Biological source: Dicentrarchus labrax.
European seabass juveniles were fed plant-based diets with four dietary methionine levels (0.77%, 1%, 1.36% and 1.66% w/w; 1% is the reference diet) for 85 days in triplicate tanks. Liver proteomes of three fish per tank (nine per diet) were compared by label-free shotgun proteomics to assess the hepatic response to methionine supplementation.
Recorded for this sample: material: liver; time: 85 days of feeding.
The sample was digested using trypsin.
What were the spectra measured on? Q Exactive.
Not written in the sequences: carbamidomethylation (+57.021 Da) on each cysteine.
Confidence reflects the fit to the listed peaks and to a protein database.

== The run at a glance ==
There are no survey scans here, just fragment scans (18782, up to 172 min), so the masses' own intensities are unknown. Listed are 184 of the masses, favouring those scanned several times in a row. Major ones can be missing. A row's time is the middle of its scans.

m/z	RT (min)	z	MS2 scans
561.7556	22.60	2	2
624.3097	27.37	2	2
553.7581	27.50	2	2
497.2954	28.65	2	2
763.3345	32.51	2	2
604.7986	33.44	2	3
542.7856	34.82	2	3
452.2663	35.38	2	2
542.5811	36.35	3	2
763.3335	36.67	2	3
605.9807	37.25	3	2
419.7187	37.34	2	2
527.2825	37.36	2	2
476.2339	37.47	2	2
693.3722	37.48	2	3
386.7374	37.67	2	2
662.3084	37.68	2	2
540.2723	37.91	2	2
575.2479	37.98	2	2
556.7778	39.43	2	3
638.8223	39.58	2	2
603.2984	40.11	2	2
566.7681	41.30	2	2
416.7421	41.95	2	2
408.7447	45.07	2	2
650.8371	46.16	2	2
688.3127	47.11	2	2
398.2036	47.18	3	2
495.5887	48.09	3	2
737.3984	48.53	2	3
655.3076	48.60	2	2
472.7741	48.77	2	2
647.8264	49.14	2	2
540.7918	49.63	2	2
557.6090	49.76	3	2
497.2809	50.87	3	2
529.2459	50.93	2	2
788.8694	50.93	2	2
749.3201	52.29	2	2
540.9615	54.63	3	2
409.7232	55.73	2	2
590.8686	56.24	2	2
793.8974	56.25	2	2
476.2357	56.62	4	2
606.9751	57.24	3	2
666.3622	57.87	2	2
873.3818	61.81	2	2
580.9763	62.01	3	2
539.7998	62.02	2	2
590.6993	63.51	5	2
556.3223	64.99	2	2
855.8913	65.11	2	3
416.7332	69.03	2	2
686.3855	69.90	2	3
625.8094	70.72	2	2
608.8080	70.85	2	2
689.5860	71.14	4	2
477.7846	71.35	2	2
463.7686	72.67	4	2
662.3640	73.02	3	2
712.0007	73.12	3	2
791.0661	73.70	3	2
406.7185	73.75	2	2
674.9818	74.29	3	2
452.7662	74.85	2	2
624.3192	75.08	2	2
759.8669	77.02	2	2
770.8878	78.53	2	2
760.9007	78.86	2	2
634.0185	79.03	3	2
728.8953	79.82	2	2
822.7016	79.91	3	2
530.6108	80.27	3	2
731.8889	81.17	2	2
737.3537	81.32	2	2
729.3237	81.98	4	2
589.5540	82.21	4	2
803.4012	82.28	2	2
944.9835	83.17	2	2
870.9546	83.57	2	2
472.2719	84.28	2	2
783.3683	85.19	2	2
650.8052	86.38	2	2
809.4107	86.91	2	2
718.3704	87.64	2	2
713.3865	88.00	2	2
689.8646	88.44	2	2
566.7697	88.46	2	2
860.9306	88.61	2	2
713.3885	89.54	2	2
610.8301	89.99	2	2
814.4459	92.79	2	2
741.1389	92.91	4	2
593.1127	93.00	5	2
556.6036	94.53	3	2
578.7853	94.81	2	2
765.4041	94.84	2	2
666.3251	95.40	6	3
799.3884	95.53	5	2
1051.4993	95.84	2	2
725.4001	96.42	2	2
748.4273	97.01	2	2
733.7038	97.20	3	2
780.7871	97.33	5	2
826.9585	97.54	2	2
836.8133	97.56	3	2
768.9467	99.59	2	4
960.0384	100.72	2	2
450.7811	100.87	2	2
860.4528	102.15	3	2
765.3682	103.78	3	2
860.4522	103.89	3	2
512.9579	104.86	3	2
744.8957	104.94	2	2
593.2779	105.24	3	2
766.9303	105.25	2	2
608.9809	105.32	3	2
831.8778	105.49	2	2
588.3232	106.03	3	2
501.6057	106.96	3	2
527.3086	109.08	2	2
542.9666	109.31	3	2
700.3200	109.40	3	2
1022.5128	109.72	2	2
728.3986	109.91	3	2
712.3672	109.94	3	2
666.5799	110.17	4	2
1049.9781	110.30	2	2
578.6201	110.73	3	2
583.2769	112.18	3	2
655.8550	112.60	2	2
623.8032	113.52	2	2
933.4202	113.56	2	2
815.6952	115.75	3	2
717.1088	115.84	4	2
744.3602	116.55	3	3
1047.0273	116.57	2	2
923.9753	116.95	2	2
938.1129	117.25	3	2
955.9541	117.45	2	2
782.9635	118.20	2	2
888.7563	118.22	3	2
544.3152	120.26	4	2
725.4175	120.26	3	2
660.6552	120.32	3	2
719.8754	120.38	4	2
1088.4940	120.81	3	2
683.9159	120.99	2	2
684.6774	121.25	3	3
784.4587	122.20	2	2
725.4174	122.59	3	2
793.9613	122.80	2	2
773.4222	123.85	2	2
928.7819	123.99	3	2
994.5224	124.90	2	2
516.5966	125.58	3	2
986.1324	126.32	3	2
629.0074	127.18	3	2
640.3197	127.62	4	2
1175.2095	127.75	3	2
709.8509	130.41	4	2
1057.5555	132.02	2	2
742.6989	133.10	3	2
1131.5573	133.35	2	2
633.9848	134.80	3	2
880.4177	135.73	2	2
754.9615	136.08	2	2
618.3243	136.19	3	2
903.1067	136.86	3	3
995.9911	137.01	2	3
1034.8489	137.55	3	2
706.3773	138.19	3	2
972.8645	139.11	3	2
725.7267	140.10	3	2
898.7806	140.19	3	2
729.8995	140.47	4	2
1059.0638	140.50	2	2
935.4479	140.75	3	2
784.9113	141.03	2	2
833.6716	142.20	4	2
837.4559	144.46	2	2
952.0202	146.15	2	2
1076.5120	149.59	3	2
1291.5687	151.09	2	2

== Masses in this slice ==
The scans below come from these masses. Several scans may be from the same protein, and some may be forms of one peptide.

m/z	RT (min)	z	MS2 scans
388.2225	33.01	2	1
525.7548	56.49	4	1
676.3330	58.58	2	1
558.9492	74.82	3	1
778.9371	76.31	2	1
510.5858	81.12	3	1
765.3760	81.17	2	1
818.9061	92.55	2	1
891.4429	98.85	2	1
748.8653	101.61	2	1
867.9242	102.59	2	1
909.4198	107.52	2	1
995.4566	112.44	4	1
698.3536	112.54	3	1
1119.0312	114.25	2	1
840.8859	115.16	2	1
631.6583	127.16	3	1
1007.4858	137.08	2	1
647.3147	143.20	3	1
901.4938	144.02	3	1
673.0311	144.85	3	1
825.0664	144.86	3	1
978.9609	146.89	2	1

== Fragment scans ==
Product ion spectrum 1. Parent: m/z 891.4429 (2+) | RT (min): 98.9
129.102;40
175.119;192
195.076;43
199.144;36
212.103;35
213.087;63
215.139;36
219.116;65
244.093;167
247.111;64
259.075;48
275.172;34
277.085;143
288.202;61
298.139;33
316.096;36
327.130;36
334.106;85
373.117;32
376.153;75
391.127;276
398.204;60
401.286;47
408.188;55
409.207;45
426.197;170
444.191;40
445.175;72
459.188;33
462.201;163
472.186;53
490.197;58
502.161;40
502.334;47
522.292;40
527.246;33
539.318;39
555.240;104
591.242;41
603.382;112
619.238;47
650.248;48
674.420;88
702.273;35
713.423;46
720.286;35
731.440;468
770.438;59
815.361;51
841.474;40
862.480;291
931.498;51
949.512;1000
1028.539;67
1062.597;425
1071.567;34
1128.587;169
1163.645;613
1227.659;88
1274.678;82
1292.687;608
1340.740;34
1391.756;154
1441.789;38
Assignments: no assignments
Leading candidate: unassigned

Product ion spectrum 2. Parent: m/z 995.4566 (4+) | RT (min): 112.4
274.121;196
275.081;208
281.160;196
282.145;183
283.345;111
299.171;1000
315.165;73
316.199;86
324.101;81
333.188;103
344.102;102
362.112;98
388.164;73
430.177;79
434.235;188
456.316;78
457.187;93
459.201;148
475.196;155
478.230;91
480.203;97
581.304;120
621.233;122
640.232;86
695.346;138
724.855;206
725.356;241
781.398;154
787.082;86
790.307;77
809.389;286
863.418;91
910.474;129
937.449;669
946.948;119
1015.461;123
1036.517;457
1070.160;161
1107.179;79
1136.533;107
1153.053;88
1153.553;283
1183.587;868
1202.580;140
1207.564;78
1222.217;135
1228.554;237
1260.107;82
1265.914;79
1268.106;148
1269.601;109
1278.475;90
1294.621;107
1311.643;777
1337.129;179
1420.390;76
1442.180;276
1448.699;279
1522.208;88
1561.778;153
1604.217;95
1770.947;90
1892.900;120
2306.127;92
Assignments: 274.121 is int. LC, 275.081 is int. CN, 281.160 is b3-H2O, 282.145 is b3-NH3, 299.171 is b3, 315.165 is int. NSL, 324.101 is int. YC, 333.188 is y3, 344.102 is int. CNS-H2O, 362.112 is int. CNS, 388.164 is int. LCN, 434.235 is y4, 459.201 is b4, 475.196 is int. LCNS, 478.230 is int. NSLY, 480.203 is int. PNHM, 581.304 is y5, 695.346 is y6, 724.855 is y12^2+, 725.356 is y12^2+ isotope, 781.398 is y13^2+, 809.389 is y7, 937.449 is y8, 946.948 is y16^2+, 1036.517 is y9, 1107.179 is y28^3+, 1153.053 is y20^2+, 1183.587 is y10, 1202.580 is y21^2+, 1268.106 is y22^2+, 1294.621 is y11-NH3, 1311.643 is y11, 1442.180 is y25^2+, 1448.699 is y12, 1522.208 is y26^2+, 1561.778 is y13, 1892.900 is y16
Leading candidate: NALCNSLYCPNHMVGNIQSEDLHQFVQNNFTSAR
Match probability: 99%
Not ruled out: none in contention

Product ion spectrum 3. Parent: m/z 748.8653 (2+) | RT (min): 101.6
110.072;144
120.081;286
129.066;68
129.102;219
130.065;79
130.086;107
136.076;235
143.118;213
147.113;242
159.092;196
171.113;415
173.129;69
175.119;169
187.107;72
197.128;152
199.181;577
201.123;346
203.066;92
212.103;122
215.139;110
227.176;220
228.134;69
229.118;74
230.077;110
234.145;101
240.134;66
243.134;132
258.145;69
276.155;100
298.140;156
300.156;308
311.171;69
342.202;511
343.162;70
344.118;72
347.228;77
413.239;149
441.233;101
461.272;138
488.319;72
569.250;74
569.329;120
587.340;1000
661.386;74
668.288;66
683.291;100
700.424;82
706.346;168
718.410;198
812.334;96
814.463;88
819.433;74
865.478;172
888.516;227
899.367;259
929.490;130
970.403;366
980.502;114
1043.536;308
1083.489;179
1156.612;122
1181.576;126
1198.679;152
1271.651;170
Assignments: 120.081 is F immonium, 129.102 is y1-H2O, 130.086 is y1-NH3, 147.113 is y1, 203.066 is b2, 234.145 is y2, 298.140 is b3-H2O, 347.228 is y3, 461.272 is y4, 661.386 is y6, 718.410 is y7, 865.478 is y8, 980.502 is y9, 1181.576 is y11
Leading candidate: DSLSNDFGSLNLSK
Match probability: 99%
Not ruled out: none in contention

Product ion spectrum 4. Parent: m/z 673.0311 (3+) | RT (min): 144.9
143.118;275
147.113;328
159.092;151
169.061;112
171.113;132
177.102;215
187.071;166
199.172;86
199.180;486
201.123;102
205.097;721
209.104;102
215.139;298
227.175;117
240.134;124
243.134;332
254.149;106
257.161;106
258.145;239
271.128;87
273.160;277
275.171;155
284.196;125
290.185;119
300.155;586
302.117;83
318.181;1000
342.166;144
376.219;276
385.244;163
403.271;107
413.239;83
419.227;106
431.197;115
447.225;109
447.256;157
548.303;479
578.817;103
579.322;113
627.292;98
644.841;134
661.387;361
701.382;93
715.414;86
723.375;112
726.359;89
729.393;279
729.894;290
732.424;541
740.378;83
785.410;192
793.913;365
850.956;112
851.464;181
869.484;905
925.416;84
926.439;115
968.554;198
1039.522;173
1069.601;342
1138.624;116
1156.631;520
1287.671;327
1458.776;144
Assignments: no assignments
Leading candidate: unidentified

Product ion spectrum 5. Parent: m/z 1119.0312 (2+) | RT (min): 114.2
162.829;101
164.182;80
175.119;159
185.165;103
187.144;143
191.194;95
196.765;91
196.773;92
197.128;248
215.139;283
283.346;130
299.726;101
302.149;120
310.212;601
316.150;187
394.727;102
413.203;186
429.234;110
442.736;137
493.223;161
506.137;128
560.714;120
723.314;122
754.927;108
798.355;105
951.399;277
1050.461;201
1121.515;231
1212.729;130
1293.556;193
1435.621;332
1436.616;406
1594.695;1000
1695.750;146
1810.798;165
Assignments: 187.144 is a2, 197.128 is b2-H2O, 215.139 is b2, 302.149 is int. PGF, 310.212 is b3-H2O, 316.150 is int. VDT, 413.203 is int. VDTP, 429.234 is int. TIVD, 493.223 is y3, 723.314 is y5, 951.399 is y7, 1050.461 is y8, 1121.515 is y9, 1293.556 is y11, 1594.695 is y14, 1695.750 is y15
Leading candidate: LTIVDTPGFGDAVNNTECWK
Match probability: 99%
Not ruled out: none in contention

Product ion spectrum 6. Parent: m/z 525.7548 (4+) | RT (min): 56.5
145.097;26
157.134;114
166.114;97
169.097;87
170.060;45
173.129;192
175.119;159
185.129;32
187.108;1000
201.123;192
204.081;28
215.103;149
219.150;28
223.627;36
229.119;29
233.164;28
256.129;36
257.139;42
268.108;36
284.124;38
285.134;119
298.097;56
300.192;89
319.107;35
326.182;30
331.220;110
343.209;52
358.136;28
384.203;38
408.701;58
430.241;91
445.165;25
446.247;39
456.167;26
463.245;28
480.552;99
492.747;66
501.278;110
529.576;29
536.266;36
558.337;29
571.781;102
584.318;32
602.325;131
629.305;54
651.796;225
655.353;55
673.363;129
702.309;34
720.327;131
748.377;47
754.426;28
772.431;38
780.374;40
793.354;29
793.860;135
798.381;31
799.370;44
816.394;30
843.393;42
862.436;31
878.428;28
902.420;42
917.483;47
Assignments: no assignments
Leading candidate: unknown

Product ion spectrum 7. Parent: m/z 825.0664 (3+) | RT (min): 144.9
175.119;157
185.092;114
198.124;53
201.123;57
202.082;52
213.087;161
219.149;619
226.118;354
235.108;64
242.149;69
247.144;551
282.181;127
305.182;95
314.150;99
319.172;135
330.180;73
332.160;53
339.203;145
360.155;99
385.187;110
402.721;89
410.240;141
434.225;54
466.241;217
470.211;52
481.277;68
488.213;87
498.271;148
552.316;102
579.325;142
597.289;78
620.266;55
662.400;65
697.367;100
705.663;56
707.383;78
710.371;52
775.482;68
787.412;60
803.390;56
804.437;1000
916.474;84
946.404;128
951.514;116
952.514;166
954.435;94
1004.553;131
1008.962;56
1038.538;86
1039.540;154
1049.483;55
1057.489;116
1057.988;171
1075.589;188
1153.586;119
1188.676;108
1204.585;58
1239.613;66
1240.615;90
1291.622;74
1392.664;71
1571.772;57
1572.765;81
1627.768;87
Assignments: 201.123 is y2-NH3, 219.149 is a2, 247.144 is b2, 305.182 is y3, 360.155 is int. PDF, 434.225 is y4, 488.213 is int. PDFQ, 597.289 is y5, 710.371 is y6, 954.435 is y8, 1008.962 is y17^2+, 1057.489 is y18^2+, 1057.988 is y18^2+ isotope, 1204.585 is y10, 1291.622 is y11, 1392.664 is y12
Leading candidate: FVIPDFQSFTSHIDELYESAK
Match probability: 99%
Not ruled out: none in contention

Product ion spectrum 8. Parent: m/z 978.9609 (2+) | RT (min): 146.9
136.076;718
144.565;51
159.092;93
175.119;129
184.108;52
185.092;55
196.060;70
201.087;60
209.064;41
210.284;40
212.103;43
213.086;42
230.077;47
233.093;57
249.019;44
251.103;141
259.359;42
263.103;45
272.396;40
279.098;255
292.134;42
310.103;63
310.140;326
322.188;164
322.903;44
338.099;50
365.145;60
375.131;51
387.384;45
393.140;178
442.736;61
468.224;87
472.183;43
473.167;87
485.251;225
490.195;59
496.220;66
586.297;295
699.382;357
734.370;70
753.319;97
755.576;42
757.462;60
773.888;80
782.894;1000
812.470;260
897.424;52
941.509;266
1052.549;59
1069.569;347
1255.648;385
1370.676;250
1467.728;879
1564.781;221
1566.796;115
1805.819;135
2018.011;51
Assignments: 136.076 is Y immonium, 159.092 is W immonium, 175.119 is y1, 184.108 is int. NP-CO, 185.092 is int. PD-CO, 212.103 is int. NP, 213.086 is int. PD, 230.077 is int. DN, 251.103 is a2, 279.098 is b2, 310.140 is int. PPD, 322.188 is y2, 365.145 is a3, 375.131 is b3-H2O, 393.140 is b3, 468.224 is y3-NH3, 472.183 is b4-H2O, 473.167 is b4-NH3, 485.251 is y3, 490.195 is b4, 496.220 is int. PPDW, 586.297 is y4, 699.382 is y5, 734.370 is y11^2+, 753.319 is int. PPDWQE, 773.888 is y12-H2O^2+, 782.894 is y12^2+, 812.470 is y6, 897.424 is y14^2+, 941.509 is y7, 1052.549 is y8-NH3, 1069.569 is y8, 1255.648 is y9, 1370.676 is y10, 1467.728 is y11, 1564.781 is y12
Leading candidate: YDNPPDWQEILTYFR
Match probability: 99%
Not ruled out: none in contention

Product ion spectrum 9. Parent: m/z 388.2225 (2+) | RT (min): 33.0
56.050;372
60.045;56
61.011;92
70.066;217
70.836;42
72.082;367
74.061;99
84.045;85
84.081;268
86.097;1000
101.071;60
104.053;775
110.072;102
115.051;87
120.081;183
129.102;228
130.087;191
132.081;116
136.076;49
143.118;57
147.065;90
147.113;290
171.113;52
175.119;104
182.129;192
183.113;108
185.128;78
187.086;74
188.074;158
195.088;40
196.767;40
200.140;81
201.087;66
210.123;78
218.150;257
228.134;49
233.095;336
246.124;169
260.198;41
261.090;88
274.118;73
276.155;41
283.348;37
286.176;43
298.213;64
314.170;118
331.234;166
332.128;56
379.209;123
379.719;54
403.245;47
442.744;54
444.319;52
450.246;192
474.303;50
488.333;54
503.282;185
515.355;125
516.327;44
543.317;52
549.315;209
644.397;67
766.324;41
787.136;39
Assignments: 84.045 is E-H2O immonium, 84.081 is K-NH3 immonium, 86.097 is L/I immonium, 104.053 is M immonium, 129.102 is y1-H2O, 130.087 is y1-NH3, 147.113 is y1, 200.140 is y2-H2O, 218.150 is y2, 233.095 is a2, 261.090 is b2, 298.213 is int. AII, 314.170 is int. EAI, 331.234 is y3, 332.128 is b3, 444.319 is y4, 515.355 is y5, 644.397 is y6
Leading candidate: MEAIIAK
Match probability: 99%
Not ruled out: none in contention

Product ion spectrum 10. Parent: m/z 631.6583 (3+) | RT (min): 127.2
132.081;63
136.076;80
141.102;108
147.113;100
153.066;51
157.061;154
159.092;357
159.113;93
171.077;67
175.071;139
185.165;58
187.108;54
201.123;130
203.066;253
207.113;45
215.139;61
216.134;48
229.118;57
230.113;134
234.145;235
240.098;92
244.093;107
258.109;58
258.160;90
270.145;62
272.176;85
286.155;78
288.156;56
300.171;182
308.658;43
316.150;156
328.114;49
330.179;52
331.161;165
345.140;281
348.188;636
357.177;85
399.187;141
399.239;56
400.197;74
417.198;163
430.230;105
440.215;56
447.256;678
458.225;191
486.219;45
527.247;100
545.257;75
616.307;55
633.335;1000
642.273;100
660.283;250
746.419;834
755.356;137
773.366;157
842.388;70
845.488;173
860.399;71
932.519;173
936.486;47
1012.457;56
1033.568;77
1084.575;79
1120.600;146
Assignments: 147.113 is y1, 159.092 is W immonium, 159.113 is int. SV-CO, 175.071 is a2, 187.108 is int. SV, 201.123 is int. IS, 203.066 is b2, 215.139 is int. LT, 216.134 is y2-H2O, 229.118 is int. DL, 230.113 is int. TQ, 234.145 is y2, 244.093 is int. QD, 258.160 is int. WV-CO, 272.176 is int. LW-CO, 286.155 is int. WV, 288.156 is a3, 300.171 is int. LW, 308.658 is y5-NH3^2+, 316.150 is b3, 330.179 is y3-H2O, 331.161 is y3-NH3, 345.140 is int. TQD, 348.188 is y3, 357.177 is int. QDI, 399.187 is b4-H2O, 399.239 is int. VLW, 400.197 is int. WVN, 417.198 is b4, 430.230 is y4-NH3, 447.256 is y4, 458.225 is int. DLTQ, 527.247 is b5-H2O, 545.257 is b5, 616.307 is y5-NH3, 633.335 is y5, 642.273 is b6-H2O, 660.283 is b6, 746.419 is y6, 755.356 is b7-H2O, 773.366 is b7, 842.388 is b8-H2O, 845.488 is y7, 860.399 is b8, 932.519 is y8, 1033.568 is y9, 1120.600 is y10
Leading candidate: SDLTQDISTSVLWVNSK
Match probability: 90%
Not ruled out: none in contention

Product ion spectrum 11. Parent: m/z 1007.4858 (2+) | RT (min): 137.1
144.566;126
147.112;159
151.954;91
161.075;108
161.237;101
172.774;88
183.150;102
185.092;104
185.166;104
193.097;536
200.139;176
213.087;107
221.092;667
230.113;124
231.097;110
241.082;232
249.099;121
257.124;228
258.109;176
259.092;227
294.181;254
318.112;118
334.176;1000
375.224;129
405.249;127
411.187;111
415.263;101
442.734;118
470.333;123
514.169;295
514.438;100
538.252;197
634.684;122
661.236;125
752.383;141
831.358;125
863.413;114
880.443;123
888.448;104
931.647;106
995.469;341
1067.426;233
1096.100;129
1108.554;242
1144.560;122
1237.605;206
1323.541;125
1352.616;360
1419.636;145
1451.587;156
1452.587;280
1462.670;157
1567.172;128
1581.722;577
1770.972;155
Assignments: 147.112 is y1, 193.097 is a2, 221.092 is b2, 230.113 is int. TQ, 294.181 is y2, 334.176 is b3, 538.252 is y4, 752.383 is y6, 863.413 is y7-NH3, 880.443 is y7, 995.469 is y8, 1108.554 is y9, 1237.605 is y10, 1352.616 is y11, 1462.670 is y12-H2O, 1581.722 is y13
Leading candidate: GYLVTQDELDQTLDEFK
Match probability: 99%
Not ruled out: none in contention

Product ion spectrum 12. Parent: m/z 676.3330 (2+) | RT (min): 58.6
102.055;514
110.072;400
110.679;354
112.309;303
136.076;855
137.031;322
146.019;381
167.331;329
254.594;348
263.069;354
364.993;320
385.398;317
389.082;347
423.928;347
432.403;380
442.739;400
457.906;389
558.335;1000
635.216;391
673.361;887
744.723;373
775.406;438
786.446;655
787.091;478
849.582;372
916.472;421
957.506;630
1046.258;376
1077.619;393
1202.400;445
Assignments: 136.076 is Y immonium, 558.335 is y6, 673.361 is y7, 786.446 is y8, 957.506 is y10
Leading candidate: SGSYGNLDGGIGVR
Match probability: 90%
Not ruled out: none in contention

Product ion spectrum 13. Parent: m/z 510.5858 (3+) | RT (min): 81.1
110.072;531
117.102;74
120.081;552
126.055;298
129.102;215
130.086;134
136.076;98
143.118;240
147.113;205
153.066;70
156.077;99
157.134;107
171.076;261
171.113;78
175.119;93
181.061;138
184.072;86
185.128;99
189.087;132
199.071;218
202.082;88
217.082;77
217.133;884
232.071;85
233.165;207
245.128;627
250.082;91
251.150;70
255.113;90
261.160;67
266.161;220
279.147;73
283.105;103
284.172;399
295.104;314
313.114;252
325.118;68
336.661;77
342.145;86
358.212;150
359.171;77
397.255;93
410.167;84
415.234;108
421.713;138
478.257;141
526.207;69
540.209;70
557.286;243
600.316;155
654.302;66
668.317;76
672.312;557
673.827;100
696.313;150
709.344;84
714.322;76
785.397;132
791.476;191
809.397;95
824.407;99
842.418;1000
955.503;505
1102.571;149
Assignments: 110.072 is H immonium, 120.081 is F immonium, 129.102 is y1-H2O, 130.086 is y1-NH3, 143.118 is int. LG-CO, 147.113 is y1, 171.113 is int. LG, 184.072 is int. SN-H2O, 189.087 is a2, 199.071 is b2-H2O, 202.082 is int. SN, 217.082 is b2, 217.133 is int. PF-CO, 233.165 is int. FL-CO, 245.128 is int. PF, 251.150 is int. LH, 261.160 is int. FL, 266.161 is y2-H2O, 279.147 is y4^2+, 284.172 is y2, 313.114 is b3-H2O, 336.661 is y5^2+, 358.212 is int. PFL, 359.171 is int. NPF, 397.255 is y3, 410.167 is b4-H2O, 415.234 is int. PFLG, 421.713 is y7^2+, 478.257 is y8^2+, 526.207 is int. DCLH, 557.286 is y4, 600.316 is y10^2+, 654.302 is y5-H2O, 672.312 is y5, 785.397 is y6, 824.407 is y7-H2O, 842.418 is y7, 955.503 is y8, 1102.571 is y9
Leading candidate: ESNPFLGIDCLHK
Match probability: 99%
Not ruled out: none in contention

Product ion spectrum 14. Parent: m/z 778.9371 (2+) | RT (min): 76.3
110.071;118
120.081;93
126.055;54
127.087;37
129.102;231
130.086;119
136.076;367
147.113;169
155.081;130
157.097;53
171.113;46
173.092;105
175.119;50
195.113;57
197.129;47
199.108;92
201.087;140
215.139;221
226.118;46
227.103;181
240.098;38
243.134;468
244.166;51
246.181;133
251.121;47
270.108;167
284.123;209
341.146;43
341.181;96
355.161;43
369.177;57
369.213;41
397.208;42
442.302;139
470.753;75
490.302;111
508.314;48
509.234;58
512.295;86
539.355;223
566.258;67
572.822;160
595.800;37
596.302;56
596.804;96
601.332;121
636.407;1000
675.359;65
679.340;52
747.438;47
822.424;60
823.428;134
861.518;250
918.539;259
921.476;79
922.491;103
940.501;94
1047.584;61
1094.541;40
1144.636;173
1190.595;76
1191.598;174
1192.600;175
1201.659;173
Assignments: 127.087 is int. GP-CO, 129.102 is y1-H2O, 130.086 is y1-NH3, 147.113 is y1, 155.081 is int. GP, 171.113 is int. LG, 195.113 is int. PP, 197.129 is int. PV, 199.108 is int. PE-CO, 215.139 is a2, 226.118 is int. PQ, 227.103 is int. PE, 243.134 is b2, 246.181 is y2, 284.123 is int. GPE, 341.146 is int. GPEG, 397.208 is int. ELGP, 442.302 is y4, 490.302 is int. PPPVV, 509.234 is int. PEGPQ, 539.355 is y5, 572.822 is y11^2+, 601.332 is y12^2+, 636.407 is y6, 747.438 is y7-NH3, 861.518 is y8, 918.539 is y9, 921.476 is b9, 1047.584 is y10, 1144.636 is y11, 1201.659 is y12
Leading candidate: LELGPEGPQPPPVVK
Match probability: 99%
Not ruled out: none in contention

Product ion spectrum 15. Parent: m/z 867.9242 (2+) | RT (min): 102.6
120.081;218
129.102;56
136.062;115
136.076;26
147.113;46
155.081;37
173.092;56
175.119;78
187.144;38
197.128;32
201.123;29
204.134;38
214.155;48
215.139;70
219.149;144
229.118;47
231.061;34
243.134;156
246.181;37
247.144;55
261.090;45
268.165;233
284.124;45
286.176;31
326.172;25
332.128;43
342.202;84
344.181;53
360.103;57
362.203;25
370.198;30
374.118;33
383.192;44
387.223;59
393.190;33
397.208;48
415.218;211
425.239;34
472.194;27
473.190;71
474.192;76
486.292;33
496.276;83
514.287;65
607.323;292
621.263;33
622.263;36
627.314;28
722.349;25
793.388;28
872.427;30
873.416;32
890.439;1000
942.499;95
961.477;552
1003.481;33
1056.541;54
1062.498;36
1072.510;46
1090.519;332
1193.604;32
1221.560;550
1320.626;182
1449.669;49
Assignments: 155.081 is b2-H2O, 173.092 is b2, 175.119 is y1, 187.144 is int. TL-CO, 197.128 is int. TL-H2O, 201.123 is int. LS, 215.139 is int. TL, 229.118 is int. EV, 243.134 is int. LE, 261.090 is int. ME, 268.165 is b3-H2O, 284.124 is int. PAD, 286.176 is b3, 326.172 is int. TLE-H2O, 332.128 is int. MEA, 342.202 is int. LEV, 344.181 is int. TLE, 387.223 is a4, 393.190 is y3, 397.208 is b4-H2O, 415.218 is b4, 486.292 is a5, 496.276 is b5-H2O, 514.287 is b5, 607.323 is y5, 627.314 is b6-H2O, 722.349 is y6, 793.388 is y7, 872.427 is y8-H2O, 873.416 is y8-NH3, 890.439 is y8, 961.477 is y9, 1072.510 is y10-H2O, 1090.519 is y10, 1221.560 is y11, 1320.626 is y12, 1449.669 is y13
Leading candidate: ATLEVMEAPADTLSMR
Match probability: 99%
Not ruled out: none in contention

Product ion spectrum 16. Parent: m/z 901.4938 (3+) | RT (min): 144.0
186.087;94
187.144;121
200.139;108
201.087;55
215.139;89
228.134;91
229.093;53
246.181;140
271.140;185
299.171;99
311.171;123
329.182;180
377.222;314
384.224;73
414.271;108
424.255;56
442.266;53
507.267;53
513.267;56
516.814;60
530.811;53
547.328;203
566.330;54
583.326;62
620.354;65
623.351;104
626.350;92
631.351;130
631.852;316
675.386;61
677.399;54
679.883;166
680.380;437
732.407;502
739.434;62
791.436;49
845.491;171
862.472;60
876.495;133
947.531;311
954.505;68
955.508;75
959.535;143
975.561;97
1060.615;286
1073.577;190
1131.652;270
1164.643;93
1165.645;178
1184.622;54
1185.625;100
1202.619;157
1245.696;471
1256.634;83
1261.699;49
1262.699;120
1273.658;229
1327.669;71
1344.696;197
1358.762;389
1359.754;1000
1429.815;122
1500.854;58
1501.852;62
Assignments: 186.087 is int. AN, 200.139 is int. NI-CO, 201.087 is int. AE, 228.134 is int. NI, 229.093 is int. NN, 246.181 is y2, 271.140 is b3, 299.171 is int. LAN, 377.222 is y3, 384.224 is b4, 513.267 is b5, 530.811 is b10^2+, 547.328 is y5, 566.330 is b11^2+, 623.351 is b12^2+, 626.350 is b6, 675.386 is y6, 732.407 is y7, 739.434 is b7, 845.491 is y8, 876.495 is b8, 947.531 is b9, 959.535 is y9, 1060.615 is b10, 1073.577 is y10, 1131.652 is b11, 1202.619 is y11, 1245.696 is b12, 1256.634 is y12-NH3, 1273.658 is y12, 1327.669 is y13-NH3, 1344.696 is y13, 1429.815 is b14, 1500.854 is b15, 1501.852 is b15 isotope
Leading candidate: AAQIELLHALANIAAENNLGQGIMVK
Match probability: 99%
Not ruled out: none in contention
Probably mixed in: TLGGIPPPIYFGALIDR, charge 2, m/z 900.51; its peaks: 215.139 is b2, 329.182 is b4, 442.266 is b5, 791.436 is y7, 954.505 is y8, 1164.643 is y10, 1261.699 is y11

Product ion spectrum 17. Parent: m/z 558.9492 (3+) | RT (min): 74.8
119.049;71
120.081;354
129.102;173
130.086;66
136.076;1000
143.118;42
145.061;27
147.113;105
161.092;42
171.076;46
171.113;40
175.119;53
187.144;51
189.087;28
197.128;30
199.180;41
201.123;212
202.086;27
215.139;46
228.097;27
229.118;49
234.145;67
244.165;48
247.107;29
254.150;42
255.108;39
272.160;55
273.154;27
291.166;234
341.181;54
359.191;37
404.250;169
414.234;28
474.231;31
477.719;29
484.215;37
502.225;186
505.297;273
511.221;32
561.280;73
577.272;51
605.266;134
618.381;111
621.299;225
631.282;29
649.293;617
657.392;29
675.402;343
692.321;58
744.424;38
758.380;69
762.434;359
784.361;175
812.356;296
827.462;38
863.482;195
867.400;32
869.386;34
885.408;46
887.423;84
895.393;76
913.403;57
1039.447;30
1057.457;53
Assignments: 120.081 is F immonium, 129.102 is y1-H2O, 130.086 is y1-NH3, 136.076 is Y immonium, 143.118 is int. GL-CO, 145.061 is int. SG, 147.113 is y1, 161.092 is int. TS-CO, 171.076 is int. TS-H2O, 171.113 is int. GL, 187.144 is int. LT-CO, 189.087 is int. TS, 197.128 is int. LT-H2O, 215.139 is int. LT, 234.145 is y2, 254.150 is int. GLT-H2O, 255.108 is b2-NH3, 272.160 is int. GLT, 273.154 is y3-H2O, 291.166 is y3, 359.191 is int. TSGL, 404.250 is y4, 474.231 is a4, 484.215 is b4-H2O, 502.225 is b4, 505.297 is y5, 618.381 is y6, 621.299 is a5, 631.282 is b5-H2O, 649.293 is b5, 657.392 is y7-H2O, 675.402 is y7, 744.424 is y8-H2O, 762.434 is y8, 784.361 is a6, 812.356 is b6, 863.482 is y9, 885.408 is a7, 895.393 is b7-H2O, 913.403 is b7, 1039.447 is b9-H2O, 1057.457 is b9
Leading candidate: DRETFYTSGLTLGSK
Match probability: 99%
Not ruled out: none in contention

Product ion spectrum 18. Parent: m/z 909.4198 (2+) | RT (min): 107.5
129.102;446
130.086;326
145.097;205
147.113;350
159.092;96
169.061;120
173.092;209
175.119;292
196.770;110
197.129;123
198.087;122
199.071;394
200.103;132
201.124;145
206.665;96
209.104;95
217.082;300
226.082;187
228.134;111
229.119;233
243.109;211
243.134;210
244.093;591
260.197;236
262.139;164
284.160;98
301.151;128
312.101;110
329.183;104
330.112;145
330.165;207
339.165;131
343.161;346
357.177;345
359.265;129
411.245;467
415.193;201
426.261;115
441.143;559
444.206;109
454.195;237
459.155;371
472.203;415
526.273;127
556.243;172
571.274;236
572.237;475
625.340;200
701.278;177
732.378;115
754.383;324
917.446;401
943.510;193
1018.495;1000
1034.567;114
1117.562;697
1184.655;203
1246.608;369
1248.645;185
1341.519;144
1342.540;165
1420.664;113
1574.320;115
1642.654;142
Assignments: 175.119 is y1, 312.101 is b3-H2O, 330.112 is b3, 330.165 is int. SEL, 411.245 is y3, 441.143 is b4-H2O, 459.155 is b4, 526.273 is y4, 572.237 is b5, 625.340 is y5, 701.278 is b6, 754.383 is y6, 917.446 is y7, 1018.495 is y8, 1117.562 is y9, 1246.608 is y10
Leading candidate: [-17.0265]-QMSELEVTYEVDHVR
Match probability: 99%
Not ruled out: none in contention

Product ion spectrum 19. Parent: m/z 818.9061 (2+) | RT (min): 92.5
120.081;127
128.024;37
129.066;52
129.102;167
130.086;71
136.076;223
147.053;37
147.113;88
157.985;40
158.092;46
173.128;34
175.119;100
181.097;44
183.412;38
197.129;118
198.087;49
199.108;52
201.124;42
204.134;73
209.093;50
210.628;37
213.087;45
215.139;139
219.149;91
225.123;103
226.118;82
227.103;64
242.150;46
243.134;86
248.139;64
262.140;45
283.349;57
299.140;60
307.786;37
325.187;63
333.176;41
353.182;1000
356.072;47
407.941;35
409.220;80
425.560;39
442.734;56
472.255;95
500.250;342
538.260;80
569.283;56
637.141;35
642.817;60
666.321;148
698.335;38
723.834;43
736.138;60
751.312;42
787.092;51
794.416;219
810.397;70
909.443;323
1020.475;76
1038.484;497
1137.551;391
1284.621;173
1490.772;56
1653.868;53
Assignments: 120.081 is F immonium, 158.092 is y1-NH3, 175.119 is y1, 197.129 is a2, 225.123 is b2, 242.150 is int. IQ, 325.187 is a3, 353.182 is b3, 409.220 is y3, 472.255 is a4, 500.250 is b4, 538.260 is y4, 569.283 is y9^2+, 642.817 is y10^2+, 666.321 is y5, 698.335 is y11-NH3^2+, 794.416 is y6, 909.443 is y7, 1020.475 is y8-H2O, 1038.484 is y8, 1137.551 is y9, 1284.621 is y10
Leading candidate: [-17.0265]-QIQFVEDKQEFSR
Match probability: 99%
Not ruled out: none in contention

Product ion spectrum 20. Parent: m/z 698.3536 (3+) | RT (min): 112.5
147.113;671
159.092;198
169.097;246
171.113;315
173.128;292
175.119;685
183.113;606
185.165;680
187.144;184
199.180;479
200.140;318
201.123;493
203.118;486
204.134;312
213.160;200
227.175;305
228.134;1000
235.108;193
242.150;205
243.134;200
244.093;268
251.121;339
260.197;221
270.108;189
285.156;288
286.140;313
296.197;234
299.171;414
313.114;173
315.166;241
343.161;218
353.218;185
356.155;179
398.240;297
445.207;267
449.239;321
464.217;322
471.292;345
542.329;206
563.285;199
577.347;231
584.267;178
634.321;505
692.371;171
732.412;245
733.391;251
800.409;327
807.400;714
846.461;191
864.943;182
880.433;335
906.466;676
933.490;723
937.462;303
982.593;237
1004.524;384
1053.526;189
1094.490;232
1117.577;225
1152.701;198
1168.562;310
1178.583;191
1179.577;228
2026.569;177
Assignments: no assignments
Leading candidate: unassigned

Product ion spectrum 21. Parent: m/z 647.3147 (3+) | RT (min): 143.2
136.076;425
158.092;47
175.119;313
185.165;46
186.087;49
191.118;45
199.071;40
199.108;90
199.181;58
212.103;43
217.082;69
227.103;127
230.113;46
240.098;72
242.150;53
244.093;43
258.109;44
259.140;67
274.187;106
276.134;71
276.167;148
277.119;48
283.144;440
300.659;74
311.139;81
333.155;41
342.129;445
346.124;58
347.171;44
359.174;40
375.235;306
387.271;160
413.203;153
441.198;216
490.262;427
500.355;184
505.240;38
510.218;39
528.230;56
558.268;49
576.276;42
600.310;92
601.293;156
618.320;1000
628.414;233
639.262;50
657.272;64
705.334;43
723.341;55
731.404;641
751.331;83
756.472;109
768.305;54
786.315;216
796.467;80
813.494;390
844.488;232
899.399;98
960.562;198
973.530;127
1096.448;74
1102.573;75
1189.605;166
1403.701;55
Assignments: 136.076 is Y immonium, 158.092 is y1-NH3, 175.119 is y1, 199.071 is int. SE-H2O, 199.108 is int. PE-CO, 217.082 is int. SE, 227.103 is int. PE, 242.150 is int. IQ, 244.093 is int. QD, 259.140 is y2-NH3, 276.167 is y2, 283.144 is a2, 300.659 is y5-H2O^2+, 311.139 is b2, 342.129 is int. PED, 346.124 is int. SEE, 375.235 is y3, 441.198 is int. PEDV, 490.262 is y4, 528.230 is int. PEDVS, 600.310 is y5-H2O, 601.293 is y5-NH3, 618.320 is y5, 657.272 is int. PEDVSE, 731.404 is y6, 751.331 is b6, 844.488 is y7, 973.530 is y8, 1096.448 is b9, 1102.573 is y9, 1189.605 is y10, 1403.701 is y12
Leading candidate: FYPEDVSEELIQDVTR
Match probability: 99%
Not ruled out: none in contention

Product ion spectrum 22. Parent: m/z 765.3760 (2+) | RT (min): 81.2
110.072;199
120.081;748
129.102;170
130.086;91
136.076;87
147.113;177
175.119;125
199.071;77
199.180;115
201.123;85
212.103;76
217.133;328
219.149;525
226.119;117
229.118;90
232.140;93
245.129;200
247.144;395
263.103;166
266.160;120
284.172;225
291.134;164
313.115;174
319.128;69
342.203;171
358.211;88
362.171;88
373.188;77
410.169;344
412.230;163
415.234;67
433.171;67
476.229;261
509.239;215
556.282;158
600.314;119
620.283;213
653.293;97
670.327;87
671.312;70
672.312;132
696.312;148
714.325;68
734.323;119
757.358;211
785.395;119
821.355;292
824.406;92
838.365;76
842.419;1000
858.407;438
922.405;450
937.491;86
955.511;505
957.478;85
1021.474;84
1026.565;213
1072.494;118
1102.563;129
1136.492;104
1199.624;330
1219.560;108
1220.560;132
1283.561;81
The same neutral mass as scan 13, at another charge and at about the same time. Recurring here: that scan's y1, y2, y5, y6, y7, y8, y9 and y10^2+.
Assignments: 110.072 is H immonium, 120.081 is F immonium, 129.102 is y1-H2O, 130.086 is y1-NH3, 147.113 is y1, 199.071 is b2-H2O, 266.160 is y2-H2O, 284.172 is y2, 313.115 is b3-H2O, 358.211 is int. PFL, 410.169 is b4-H2O, 415.234 is int. PFLG, 600.314 is y10^2+, 670.327 is b6-H2O, 672.312 is y5, 785.395 is y6, 824.406 is y7-H2O, 842.419 is y7, 937.491 is y8-H2O, 955.511 is y8, 1102.563 is y9, 1199.624 is y10
Leading candidate: ESNPFLGIDCLHK
Match probability: 99%
Not ruled out: none in contention

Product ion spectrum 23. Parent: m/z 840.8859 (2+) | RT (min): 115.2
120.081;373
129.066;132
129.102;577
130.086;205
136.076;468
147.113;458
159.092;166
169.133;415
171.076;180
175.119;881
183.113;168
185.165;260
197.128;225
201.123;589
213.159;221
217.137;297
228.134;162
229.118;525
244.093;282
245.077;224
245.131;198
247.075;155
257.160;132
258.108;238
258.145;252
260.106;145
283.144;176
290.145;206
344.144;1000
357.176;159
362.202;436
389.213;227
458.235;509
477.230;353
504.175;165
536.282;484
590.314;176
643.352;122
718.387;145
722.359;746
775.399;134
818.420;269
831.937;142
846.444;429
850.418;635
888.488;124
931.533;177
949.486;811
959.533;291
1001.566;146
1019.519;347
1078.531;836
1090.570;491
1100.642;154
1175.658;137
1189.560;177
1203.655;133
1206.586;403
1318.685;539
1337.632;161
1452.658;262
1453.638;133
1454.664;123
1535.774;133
Assignments: 120.081 is F immonium, 159.092 is W immonium, 175.119 is y1, 201.123 is a2, 228.134 is int. VQ, 229.118 is b2, 245.077 is int. ED, 247.075 is int. DM, 258.108 is int. QE, 260.106 is int. MQ, 290.145 is y2, 344.144 is b3, 357.176 is int. QEV, 389.213 is y3, 504.175 is int. EDMQ, 536.282 is y4, 722.359 is y5, 850.418 is y6, 949.486 is y7, 1078.531 is y8, 1189.560 is y9-NH3, 1206.586 is y9, 1337.632 is y10, 1452.658 is y11
Leading candidate: VEDMQEVQWFVDR
Match probability: 99%
Not ruled out: none in contention

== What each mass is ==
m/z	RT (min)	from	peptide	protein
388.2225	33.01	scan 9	MEAIIAK	ezra
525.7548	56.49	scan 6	no label	-
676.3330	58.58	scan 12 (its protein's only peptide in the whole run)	SGSYGNLDGGIGVR	Cingulin (A0A8C4F1Y5) (rests on one peptide)
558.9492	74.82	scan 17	DRETFYTSGLTLGSK	Profilin (A0A8P4GBD8)
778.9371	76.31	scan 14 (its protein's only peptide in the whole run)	LELGPEGPQPPPVVK	Ig-like domain-containing protein (A0A8C4DWP1) (rests on one peptide)
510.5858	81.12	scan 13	ESNPFLGIDCLHK	T-complex protein 1 subunit epsilon (A0A8C4HYI5)
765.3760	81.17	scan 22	ESNPFLGIDCLHK	T-complex protein 1 subunit epsilon (A0A8C4HYI5)
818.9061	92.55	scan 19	[-17.0265]-QIQFVEDKQEFSR	S-adenosyl-L-homocysteine hydrolase NAD binding domain-containing protein (A0A8P4GA38)
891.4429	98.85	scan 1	no label	-
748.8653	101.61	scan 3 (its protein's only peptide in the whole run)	DSLSNDFGSLNLSK	Regulator of nonsense transcripts 2 (A0A8C4GXI2) (rests on one peptide)
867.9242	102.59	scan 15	ATLEVMEAPADTLSMR	tdh
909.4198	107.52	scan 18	[-17.0265]-QMSELEVTYEVDHVR	tdh
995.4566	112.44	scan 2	NALCNSLYCPNHMVGNIQSEDLHQFVQNNFTSAR	uqcrc2b
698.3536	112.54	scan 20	no label	-
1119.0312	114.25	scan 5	LTIVDTPGFGDAVNNTECWK	Septin-type G domain-containing protein (A0A8C4GKX8)
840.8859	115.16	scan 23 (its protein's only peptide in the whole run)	VEDMQEVQWFVDR	clybl (rests on one peptide)
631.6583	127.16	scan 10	SDLTQDISTSVLWVNSK	gnmt
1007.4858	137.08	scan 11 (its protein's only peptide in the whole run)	GYLVTQDELDQTLDEFK	polr2eb (rests on one peptide)
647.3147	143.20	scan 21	FYPEDVSEELIQDVTR	ezra
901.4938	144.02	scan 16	AAQIELLHALANIAAENNLGQGIMVK	EIF3C
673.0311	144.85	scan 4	no label	-
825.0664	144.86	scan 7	FVIPDFQSFTSHIDELYESAK	glsb
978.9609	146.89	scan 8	YDNPPDWQEILTYFR	abce1

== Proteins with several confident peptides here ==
- Scans 9 and 21: 2 peptides of Ezrin a (ezra, A0A8C4NRF9). These scans cover residues 109-124 and 419-425 of its 614 residues.
- Scans 15 and 18: 2 peptides of L-threonine 3-dehydrogenase, mitochondrial (tdh, A0A8P4K1G0). These scans cover residues 275-290 and 311-325 of its 377 residues.